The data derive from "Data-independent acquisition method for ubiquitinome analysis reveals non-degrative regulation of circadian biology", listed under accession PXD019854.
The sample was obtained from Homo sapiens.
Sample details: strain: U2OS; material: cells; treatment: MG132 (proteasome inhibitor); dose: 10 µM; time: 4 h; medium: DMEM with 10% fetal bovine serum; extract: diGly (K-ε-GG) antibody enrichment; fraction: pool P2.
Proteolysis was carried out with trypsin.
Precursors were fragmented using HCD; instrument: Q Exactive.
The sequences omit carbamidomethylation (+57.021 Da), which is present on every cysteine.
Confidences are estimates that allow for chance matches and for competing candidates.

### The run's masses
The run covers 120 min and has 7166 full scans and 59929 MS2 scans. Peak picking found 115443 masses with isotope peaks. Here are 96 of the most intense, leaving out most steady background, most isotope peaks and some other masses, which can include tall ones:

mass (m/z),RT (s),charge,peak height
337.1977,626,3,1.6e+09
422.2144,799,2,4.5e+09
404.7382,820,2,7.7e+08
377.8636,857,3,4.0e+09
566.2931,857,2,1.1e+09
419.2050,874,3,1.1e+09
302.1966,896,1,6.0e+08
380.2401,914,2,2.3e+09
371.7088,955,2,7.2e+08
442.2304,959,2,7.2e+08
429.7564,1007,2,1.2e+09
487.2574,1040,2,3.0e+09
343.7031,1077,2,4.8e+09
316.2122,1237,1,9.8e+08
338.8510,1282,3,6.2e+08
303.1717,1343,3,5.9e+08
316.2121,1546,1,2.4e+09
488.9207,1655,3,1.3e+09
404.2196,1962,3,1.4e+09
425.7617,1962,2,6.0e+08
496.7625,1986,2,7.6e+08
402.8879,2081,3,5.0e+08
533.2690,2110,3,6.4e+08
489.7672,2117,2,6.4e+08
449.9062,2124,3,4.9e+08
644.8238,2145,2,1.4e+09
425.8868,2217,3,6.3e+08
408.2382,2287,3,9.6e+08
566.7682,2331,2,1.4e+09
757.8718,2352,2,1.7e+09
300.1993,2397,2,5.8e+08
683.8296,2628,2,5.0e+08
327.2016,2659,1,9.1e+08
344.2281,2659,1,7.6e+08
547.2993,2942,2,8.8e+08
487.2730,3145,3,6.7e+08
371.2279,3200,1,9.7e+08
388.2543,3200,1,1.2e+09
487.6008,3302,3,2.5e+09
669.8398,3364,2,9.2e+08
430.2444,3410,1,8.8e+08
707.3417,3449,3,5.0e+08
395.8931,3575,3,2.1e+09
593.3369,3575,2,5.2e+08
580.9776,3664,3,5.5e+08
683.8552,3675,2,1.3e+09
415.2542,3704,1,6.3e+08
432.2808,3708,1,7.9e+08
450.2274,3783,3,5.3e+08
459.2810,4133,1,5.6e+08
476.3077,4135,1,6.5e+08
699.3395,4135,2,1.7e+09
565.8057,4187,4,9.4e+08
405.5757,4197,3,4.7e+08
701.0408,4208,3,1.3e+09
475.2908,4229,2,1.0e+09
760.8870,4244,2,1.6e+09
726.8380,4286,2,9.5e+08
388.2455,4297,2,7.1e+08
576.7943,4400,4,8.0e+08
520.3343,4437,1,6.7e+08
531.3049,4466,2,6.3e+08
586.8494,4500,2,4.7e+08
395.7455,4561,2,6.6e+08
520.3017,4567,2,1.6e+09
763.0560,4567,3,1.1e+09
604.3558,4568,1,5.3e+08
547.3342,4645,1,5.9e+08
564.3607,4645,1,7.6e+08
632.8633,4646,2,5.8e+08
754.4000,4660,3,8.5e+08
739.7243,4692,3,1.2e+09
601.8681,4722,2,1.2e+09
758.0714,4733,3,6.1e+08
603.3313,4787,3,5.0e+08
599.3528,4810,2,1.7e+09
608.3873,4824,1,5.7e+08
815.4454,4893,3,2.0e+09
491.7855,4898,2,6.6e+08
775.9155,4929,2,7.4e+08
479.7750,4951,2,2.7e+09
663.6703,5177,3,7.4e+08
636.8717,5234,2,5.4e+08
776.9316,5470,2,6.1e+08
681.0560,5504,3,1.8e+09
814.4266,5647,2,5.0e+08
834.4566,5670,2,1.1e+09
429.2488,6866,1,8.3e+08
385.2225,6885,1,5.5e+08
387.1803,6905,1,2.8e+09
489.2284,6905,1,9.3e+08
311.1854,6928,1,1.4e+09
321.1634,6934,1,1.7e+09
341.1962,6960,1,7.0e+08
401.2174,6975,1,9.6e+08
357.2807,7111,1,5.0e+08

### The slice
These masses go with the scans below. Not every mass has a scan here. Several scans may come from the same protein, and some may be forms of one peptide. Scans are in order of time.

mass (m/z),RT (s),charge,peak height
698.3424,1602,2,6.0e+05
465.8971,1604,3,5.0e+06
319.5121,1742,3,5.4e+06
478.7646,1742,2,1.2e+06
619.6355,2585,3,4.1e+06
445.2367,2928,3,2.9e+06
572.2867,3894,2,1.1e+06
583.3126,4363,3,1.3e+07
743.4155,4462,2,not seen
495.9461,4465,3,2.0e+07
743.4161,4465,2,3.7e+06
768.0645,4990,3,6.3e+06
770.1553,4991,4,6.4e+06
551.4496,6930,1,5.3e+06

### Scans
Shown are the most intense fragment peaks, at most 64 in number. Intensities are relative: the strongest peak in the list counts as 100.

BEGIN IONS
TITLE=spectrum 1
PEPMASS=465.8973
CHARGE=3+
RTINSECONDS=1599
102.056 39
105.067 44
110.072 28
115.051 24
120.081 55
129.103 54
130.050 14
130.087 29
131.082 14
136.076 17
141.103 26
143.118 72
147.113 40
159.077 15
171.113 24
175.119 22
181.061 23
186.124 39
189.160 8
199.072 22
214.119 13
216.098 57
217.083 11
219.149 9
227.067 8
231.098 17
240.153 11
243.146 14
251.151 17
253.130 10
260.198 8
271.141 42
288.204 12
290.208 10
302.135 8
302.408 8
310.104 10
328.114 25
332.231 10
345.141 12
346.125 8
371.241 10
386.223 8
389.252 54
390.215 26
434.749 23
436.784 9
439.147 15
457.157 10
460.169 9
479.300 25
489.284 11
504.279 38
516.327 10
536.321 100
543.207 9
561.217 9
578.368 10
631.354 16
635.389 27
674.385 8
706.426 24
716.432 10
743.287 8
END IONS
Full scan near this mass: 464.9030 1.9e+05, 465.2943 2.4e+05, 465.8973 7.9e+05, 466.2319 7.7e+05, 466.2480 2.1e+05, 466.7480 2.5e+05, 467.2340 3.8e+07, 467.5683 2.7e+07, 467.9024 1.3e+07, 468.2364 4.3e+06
Leading candidate: SQEDTEAVFK[+114.0429]K
Chance of being right: 0.99
Assignments:
mz,ion
102.056,Imm-E
120.081,Imm-F
129.103,y1-H2O
130.087,y1-NH3
147.113,y1
199.072,b2-NH3
216.098,b2
302.135,internal TEA
328.114,b3-NH3
345.141,b3
346.125,internal EDT
371.241,y2-H2O
389.252,y2
460.169,b4
489.284,internal VFK[+114.0429]
536.321,y3
543.207,b5-H2O
561.217,b5
635.389,y4
706.426,y5
743.287,b7-H2O

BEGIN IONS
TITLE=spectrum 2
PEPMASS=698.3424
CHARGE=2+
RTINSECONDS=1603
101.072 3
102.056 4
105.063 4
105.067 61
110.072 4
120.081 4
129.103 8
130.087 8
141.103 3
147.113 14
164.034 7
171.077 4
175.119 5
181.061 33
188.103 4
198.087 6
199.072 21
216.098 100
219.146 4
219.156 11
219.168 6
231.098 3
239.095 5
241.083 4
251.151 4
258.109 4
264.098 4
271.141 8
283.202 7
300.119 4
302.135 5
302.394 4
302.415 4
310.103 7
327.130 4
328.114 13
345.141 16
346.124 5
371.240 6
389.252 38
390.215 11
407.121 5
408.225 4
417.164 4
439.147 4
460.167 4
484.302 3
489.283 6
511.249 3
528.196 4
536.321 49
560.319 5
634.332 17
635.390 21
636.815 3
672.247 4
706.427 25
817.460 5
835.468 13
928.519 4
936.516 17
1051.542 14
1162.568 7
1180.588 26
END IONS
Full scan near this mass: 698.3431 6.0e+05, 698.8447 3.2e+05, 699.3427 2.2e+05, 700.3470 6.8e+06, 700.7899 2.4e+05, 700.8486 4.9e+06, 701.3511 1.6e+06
Same neutral mass as scan 1, at another charge and at about the same time. The peaks in common include scan 1's b2, b3, b4, y1, y2, y3, y4 and y5.
Leading candidate: SQEDTEAVFK[+114.0429]K
Chance of being right: 0.99
Assignments:
mz,ion
101.072,Imm-Q
102.056,Imm-E
120.081,Imm-F
129.103,y1-H2O
130.087,y1-NH3
147.113,y1
188.103,a2
198.087,b2-H2O
199.072,b2-NH3
216.098,b2
231.098,internal TE
258.109,internal QE
302.135,internal TEA
327.130,b3-H2O
328.114,b3-NH3
345.141,b3
346.124,internal EDT
371.240,y2-H2O
389.252,y2
390.215,internal FK[+114.0429]
417.164,internal DTEA
460.167,b4
489.283,internal VFK[+114.0429]
536.321,y3
560.319,internal AVFK[+114.0429]
635.390,y4
672.247,b6-H2O
706.427,y5
817.460,y6-H2O
835.468,y6
936.516,y7
1051.542,y8
1162.568,y9-H2O
1180.588,y9

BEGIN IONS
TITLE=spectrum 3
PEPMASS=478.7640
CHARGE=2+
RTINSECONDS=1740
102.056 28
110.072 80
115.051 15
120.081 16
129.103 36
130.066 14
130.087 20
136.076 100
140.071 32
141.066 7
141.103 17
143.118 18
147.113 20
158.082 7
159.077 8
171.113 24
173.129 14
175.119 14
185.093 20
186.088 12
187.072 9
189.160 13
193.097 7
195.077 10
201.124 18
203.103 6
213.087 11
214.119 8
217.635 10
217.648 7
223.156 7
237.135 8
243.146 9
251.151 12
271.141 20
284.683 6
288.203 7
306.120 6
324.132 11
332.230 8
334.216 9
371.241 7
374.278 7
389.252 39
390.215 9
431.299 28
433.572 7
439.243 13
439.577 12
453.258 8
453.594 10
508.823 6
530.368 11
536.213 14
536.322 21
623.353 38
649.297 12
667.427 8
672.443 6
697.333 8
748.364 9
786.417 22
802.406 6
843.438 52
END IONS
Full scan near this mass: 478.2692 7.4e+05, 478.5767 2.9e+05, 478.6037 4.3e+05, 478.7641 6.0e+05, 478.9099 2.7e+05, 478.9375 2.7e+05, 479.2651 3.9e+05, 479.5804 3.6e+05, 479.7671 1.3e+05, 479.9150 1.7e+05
Leading candidate: IGYSFK[+114.0429]K
Chance of being right: 0.98
Assignments:
mz,ion
120.081,Imm-F
129.103,y1-H2O
130.087,y1-NH3
136.076,Imm-Y
143.118,a2
147.113,y1
171.113,b2
371.241,y2-H2O
389.252,y2
536.322,y3
623.353,y4
786.417,y5
843.438,y6

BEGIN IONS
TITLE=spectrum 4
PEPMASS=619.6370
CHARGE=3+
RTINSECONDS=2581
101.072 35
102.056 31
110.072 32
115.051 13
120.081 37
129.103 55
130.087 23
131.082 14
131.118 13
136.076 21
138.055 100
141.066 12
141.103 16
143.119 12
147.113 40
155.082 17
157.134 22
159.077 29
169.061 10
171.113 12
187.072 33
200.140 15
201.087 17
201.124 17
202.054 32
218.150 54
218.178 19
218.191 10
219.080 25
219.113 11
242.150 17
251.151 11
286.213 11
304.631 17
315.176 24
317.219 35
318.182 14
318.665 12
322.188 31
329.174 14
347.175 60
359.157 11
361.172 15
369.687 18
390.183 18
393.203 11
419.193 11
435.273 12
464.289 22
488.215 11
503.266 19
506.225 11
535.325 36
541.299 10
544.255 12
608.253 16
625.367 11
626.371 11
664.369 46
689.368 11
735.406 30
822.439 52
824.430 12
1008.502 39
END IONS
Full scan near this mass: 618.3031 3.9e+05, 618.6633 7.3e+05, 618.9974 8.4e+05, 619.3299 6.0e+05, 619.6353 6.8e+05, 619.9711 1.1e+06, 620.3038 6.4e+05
Leading candidate: AM[+15.9949]K[+114.0429]M[+15.9949]LQGESAEAFVAK
Chance of being right: 0.99
Assignments:
mz,ion
101.072,Imm-Q
102.056,Imm-E
120.081,Imm-F
129.103,y1-H2O
130.087,y1-NH3
147.113,y1
155.082,b2-CH4SO
200.140,y2-H2O
201.124,y2-NH3
218.150,y2
219.080,b2
304.631,b4²⁺
317.219,y3
318.182,internal AFV
359.157,internal SAEA
361.172,b5²⁺
419.193,internal AEAF
464.289,y4
503.266,internal K[+114.0429]M[+15.9949]L
535.325,y5
544.255,b4-CH4SO
608.253,b4
664.369,y6
735.406,y7
822.439,y8
1008.502,y10

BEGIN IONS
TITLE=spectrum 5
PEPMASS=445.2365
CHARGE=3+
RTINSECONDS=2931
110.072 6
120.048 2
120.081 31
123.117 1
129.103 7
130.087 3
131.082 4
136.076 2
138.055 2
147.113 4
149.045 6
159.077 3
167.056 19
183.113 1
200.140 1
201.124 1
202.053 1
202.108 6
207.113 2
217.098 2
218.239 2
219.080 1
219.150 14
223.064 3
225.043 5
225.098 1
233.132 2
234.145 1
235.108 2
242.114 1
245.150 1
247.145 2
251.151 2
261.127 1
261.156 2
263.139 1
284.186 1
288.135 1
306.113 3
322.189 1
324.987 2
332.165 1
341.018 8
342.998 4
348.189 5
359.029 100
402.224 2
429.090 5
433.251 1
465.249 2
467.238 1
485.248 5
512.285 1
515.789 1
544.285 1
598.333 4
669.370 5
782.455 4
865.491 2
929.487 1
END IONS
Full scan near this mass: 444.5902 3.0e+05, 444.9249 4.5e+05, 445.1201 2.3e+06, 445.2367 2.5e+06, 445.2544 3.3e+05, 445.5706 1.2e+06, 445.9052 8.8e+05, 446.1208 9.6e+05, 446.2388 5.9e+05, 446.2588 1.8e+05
Leading candidate: VFSAM[+15.9949]LAIHSNK
Chance of being right: 0.99
Assignments:
mz,ion
110.072,Imm-H
120.081,Imm-F
129.103,y1-H2O
130.087,y1-NH3
131.082,y2²⁺
147.113,y1
219.150,a2
247.145,b2
261.156,y2
306.113,internal SAM[+15.9949]
322.189,internal AIH
332.165,internal AM[+15.9949]L
348.189,y3
433.251,y8-CH4SO²⁺
465.249,y8²⁺
467.238,y4-H2O
485.248,y4
512.285,y10-CH4SO²⁺
544.285,y10²⁺
598.333,y5
669.370,y6
782.455,y7
865.491,y8-CH4SO
929.487,y8

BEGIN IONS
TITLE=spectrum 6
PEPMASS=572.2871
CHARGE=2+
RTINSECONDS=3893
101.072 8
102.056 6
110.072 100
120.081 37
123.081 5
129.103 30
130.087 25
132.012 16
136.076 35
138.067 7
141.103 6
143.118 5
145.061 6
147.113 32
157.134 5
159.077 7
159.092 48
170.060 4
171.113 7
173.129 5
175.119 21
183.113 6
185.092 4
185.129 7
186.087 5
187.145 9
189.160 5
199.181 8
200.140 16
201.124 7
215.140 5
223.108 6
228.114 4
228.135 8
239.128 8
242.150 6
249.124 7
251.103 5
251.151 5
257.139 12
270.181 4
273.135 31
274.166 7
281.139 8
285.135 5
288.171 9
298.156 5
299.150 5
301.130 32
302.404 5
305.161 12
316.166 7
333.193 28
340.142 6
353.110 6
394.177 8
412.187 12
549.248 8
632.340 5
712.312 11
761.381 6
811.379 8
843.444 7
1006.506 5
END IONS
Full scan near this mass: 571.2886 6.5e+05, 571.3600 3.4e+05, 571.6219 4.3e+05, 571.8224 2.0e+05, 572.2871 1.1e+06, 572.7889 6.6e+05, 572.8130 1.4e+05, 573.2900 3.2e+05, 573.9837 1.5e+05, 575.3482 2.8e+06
Leading candidate: HYTFYVWK
Chance of being right: 0.99
Assignments:
mz,ion
110.072,Imm-H
120.081,Imm-F
129.103,y1-H2O
130.087,y1-NH3
136.076,Imm-Y
147.113,y1
159.092,Imm-W
249.124,internal TF
273.135,a2
301.130,b2
316.166,y2-NH3
333.193,y2
394.177,internal YTF-H2O
412.187,internal YTF
549.248,b4
712.312,b5
811.379,b6
843.444,y6
1006.506,y7

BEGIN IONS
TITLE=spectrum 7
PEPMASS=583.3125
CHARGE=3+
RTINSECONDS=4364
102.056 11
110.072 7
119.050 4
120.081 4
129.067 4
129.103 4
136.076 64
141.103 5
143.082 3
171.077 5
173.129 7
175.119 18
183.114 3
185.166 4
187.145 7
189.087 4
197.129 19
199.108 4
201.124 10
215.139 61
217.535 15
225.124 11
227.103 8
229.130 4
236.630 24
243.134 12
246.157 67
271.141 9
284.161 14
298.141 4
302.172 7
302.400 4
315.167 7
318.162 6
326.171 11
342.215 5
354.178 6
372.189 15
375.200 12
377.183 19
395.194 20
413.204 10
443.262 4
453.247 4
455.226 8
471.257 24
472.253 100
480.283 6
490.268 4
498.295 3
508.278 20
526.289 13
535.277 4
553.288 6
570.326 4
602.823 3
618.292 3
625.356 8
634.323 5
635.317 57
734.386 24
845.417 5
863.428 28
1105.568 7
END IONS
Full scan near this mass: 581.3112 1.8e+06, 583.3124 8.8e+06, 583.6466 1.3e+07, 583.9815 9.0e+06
Leading candidate: ELTSLVK[+114.0429]EVYPEAR
Chance of being right: 0.99
Assignments:
mz,ion
102.056,a1
136.076,Imm-Y
171.077,internal TS-H2O
173.129,internal SL-CO
175.119,y1
183.114,internal SL-H2O
189.087,internal TS
199.108,internal PE-CO
201.124,internal SL
215.139,a2
225.124,b2-H2O
227.103,internal PE
229.130,y2-NH3
236.630,y4²⁺
243.134,b2
246.157,y2
284.161,internal LTS-H2O
298.141,internal PEA
302.172,internal LTS
318.162,y5²⁺
326.171,b3-H2O
342.215,internal VK[+114.0429]
354.178,internal K[+114.0429]E-H2O
372.189,internal K[+114.0429]E
375.200,y3
413.204,b4-H2O
453.247,internal VK[+114.0429]E-H2O
455.226,y4-NH3
471.257,internal VK[+114.0429]E
472.253,y4
526.289,b5-H2O
553.288,y8²⁺
570.326,internal VK[+114.0429]EV
602.823,y9²⁺
618.292,y5-NH3
625.356,b6-H2O
634.323,internal K[+114.0429]EVY
635.317,y5
734.386,y6
845.417,y7-H2O
863.428,y7
1105.568,y8

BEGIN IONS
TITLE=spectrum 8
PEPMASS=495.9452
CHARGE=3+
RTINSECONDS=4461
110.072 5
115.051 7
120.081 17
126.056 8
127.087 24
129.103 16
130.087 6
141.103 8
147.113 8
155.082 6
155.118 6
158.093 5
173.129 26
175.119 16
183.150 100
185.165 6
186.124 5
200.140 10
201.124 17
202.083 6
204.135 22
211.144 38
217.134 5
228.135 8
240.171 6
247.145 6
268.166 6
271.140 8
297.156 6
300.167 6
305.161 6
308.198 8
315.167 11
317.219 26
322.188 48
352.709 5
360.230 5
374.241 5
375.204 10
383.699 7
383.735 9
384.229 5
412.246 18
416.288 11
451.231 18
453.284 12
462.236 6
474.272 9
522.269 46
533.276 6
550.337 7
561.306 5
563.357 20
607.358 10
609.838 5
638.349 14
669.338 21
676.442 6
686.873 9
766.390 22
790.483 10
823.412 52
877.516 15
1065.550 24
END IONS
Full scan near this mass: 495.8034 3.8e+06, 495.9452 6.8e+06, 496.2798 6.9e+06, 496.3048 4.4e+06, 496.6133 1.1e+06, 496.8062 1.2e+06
Leading candidate: LPPIK[+114.0429]GPFAEFR
Chance of being right: 0.99
Assignments:
mz,ion
120.081,Imm-F
127.087,internal GP-CO
155.082,internal GP
158.093,y1-NH3
175.119,y1
183.150,a2
211.144,b2
300.167,internal K[+114.0429]G
305.161,y2-NH3
308.198,b3
322.188,y2
383.699,y6²⁺
451.231,y3
453.284,internal PIK[+114.0429]
474.272,b8-NH3²⁺
522.269,y4
533.276,y8²⁺
550.337,internal PPIK[+114.0429]
607.358,internal PPIK[+114.0429]G
638.349,y10²⁺
669.338,y5
686.873,y11²⁺
766.390,y6
823.412,y7
1065.550,y8
Probably mixed in: LSNIFVIGK/2 at m/z 495.80, with y1 147.113, b2 201.124, y2 204.135, b3 315.167, y3 317.219, y4 416.288, y5 563.357, y6 676.442, y7 790.483, y8 877.516

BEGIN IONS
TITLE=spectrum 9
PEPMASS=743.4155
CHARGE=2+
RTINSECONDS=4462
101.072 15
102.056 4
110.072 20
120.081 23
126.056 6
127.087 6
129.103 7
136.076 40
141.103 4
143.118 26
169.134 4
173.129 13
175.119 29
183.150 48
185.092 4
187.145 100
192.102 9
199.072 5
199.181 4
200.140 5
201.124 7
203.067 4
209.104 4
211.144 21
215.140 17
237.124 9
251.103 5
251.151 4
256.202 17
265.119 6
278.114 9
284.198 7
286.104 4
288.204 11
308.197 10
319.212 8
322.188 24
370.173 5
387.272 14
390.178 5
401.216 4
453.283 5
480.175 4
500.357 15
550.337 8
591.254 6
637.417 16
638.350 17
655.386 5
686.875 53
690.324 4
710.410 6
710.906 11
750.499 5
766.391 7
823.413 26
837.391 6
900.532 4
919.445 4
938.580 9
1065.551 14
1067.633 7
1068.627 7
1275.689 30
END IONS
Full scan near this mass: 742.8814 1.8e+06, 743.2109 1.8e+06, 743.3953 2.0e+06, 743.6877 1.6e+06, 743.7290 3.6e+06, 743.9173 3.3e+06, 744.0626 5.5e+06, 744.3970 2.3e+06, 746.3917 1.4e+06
Same neutral mass as scan 8, in a different charge state and at about the same time. The peaks in common include scan 8's b3, y1, y2, y6, y7, y8, y10²⁺ and y11²⁺.
Leading candidate: LPPIK[+114.0429]GPFAEFR
Chance of being right: 0.99
Assignments:
mz,ion
102.056,Imm-E
120.081,Imm-F
175.119,y1
183.150,a2
211.144,b2
308.197,b3
322.188,y2
453.283,internal PIK[+114.0429]
550.337,internal PPIK[+114.0429]
638.350,y10²⁺
686.875,y11²⁺
766.391,y6
823.413,y7
1065.551,y8
1275.689,y10

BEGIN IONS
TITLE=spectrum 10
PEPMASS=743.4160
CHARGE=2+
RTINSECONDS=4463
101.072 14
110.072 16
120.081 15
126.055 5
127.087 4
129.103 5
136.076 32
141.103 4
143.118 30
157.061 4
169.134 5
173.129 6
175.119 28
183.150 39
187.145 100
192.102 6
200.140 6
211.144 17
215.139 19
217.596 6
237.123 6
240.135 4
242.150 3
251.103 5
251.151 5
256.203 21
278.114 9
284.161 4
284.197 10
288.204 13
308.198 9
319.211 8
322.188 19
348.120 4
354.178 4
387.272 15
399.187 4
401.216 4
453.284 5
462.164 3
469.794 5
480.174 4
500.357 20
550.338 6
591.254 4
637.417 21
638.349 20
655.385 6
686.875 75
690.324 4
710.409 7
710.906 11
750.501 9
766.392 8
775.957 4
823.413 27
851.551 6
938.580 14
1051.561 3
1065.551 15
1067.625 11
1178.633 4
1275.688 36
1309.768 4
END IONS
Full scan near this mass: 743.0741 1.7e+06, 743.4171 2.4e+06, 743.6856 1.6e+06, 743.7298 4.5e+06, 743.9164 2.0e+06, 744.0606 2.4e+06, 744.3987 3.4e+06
The same precursor as scan 9 and at about the same time. Recurring here: scan 9's y1, y2, y6, y7, y8, y10, y10²⁺ and y11²⁺.
Leading candidate: LPPIK[+114.0429]GPFAEFR
Chance of being right: 0.99
Assignments:
mz,ion
120.081,Imm-F
175.119,y1
183.150,a2
211.144,b2
308.198,b3
322.188,y2
453.284,internal PIK[+114.0429]
550.338,internal PPIK[+114.0429]
638.349,y10²⁺
686.875,y11²⁺
766.392,y6
823.413,y7
1065.551,y8
1178.633,y9
1275.688,y10

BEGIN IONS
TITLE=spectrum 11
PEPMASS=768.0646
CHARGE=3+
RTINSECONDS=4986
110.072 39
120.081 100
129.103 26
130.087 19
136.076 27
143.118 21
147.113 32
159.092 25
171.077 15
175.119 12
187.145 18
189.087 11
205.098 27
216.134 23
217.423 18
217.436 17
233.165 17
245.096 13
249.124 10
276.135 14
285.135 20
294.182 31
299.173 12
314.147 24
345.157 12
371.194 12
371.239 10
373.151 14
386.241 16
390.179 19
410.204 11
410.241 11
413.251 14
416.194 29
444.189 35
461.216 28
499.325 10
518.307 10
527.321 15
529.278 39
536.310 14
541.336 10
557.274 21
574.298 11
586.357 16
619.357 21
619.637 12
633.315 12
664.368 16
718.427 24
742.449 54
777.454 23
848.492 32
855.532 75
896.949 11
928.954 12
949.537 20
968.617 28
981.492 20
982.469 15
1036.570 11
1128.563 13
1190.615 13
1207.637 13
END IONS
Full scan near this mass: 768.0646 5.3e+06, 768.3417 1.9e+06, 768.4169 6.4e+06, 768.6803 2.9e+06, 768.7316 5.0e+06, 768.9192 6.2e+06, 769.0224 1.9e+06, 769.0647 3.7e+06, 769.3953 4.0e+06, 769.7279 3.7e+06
Leading candidate: GLK[+114.0429]M[+15.9949]SSTFIGNSTAIQELFK
Chance of being right: 0.99
Assignments:
mz,ion
120.081,Imm-F
129.103,y1-H2O
130.087,y1-NH3
143.118,a2
147.113,y1
294.182,y2
371.194,internal IQE
413.251,b3
536.310,y4
664.368,y5
777.454,y6
848.492,y7
949.537,y8
982.469,b8
1036.570,y9
1190.615,y11-NH3
1207.637,y11

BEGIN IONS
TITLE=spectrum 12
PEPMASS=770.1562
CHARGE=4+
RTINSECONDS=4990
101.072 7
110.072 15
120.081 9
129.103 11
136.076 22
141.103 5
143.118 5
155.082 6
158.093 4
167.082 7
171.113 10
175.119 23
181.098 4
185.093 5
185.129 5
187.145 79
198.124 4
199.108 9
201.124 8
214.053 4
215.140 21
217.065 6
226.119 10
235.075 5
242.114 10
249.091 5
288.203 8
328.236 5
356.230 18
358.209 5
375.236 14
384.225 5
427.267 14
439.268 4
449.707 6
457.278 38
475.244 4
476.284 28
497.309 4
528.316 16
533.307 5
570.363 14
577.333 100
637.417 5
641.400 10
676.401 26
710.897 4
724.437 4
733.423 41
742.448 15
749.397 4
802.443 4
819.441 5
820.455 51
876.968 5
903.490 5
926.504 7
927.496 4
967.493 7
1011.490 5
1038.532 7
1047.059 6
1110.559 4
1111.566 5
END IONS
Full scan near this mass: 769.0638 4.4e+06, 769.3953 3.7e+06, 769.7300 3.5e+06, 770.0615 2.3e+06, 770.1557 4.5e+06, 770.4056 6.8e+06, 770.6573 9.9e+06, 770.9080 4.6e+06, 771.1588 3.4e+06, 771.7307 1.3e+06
Leading candidate: TLK[+114.0429]LATPTYGDLNHLVSATM[+15.9949]SGVTTSLR
Chance of being right: 0.99
Assignments:
mz,ion
110.072,Imm-H
136.076,Imm-Y
158.093,y1-NH3
171.113,internal TP-CO
175.119,y1
181.098,internal TP-H2O
185.129,internal LA
187.145,a2
199.108,internal TP
201.124,internal VT
215.140,b2
217.065,internal M[+15.9949]S-H2O
235.075,internal M[+15.9949]S
249.091,internal TM[+15.9949]
288.203,y2
328.236,internal LK[+114.0429]-CO
356.230,internal LK[+114.0429]
358.209,y3-NH3
375.236,y3
427.267,internal K[+114.0429]LA
439.268,b3-H2O
457.278,b3
475.244,y9-H2O²⁺
476.284,y4
528.316,internal K[+114.0429]LAT
570.363,b4
577.333,y5
641.400,b5
676.401,y6
724.437,b6-H2O
733.423,y7
742.448,b6
802.443,y8-H2O
820.455,y8
876.968,b15²⁺
903.490,y9-CH4SO
926.504,b16²⁺
967.493,y9
1047.059,b19-H2O²⁺

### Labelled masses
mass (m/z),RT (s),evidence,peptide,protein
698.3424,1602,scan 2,SQEDTEAVFK[+114.0429]K,UTP6
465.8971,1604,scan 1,SQEDTEAVFK[+114.0429]K,UTP6
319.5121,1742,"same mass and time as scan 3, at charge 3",IGYSFK[+114.0429]K,UTP6
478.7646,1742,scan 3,IGYSFK[+114.0429]K,UTP6
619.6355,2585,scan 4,AM[+15.9949]K[+114.0429]M[+15.9949]LQGESAEAFVAK,UTP6
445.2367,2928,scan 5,VFSAM[+15.9949]LAIHSNK,UTP6
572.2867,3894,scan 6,HYTFYVWK,ALG10 (or a close relative)
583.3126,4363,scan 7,ELTSLVK[+114.0429]EVYPEAR,SAP18
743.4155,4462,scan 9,LPPIK[+114.0429]GPFAEFR,ALG10 (or a close relative)
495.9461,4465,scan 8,LPPIK[+114.0429]GPFAEFR,ALG10 (or a close relative)
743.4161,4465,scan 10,LPPIK[+114.0429]GPFAEFR,ALG10 (or a close relative)
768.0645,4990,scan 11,GLK[+114.0429]M[+15.9949]SSTFIGNSTAIQELFK,TUBB3
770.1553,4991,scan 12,TLK[+114.0429]LATPTYGDLNHLVSATM[+15.9949]SGVTTSLR,TUBB3
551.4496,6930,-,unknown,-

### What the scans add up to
- Scans 1, 2, 3, 4 and 5: 4 peptides of U3 small nucleolar RNA-associated protein 6 homolog (UTP6, Q9NYH9). These scans cover residues 75-81, 129-140, 453-463 and 573-588 of its 597 residues.
- Scans 6, 8, 9 and 10: 2 peptides of Dol-P-Glc:Glc(2)Man(9)GlcNAc(2)-PP-Dol alpha-1,2-glucosyltransferase (ALG10, Q5BKT4). These scans cover residues 220-231 and 353-360 of its 473 residues. Each could also come from a close relative.
- Scans 11 and 12: 2 peptides of Tubulin beta-3 chain (TUBB3, Q13509). These scans cover residues 214-241 and 360-379 of its 450 residues.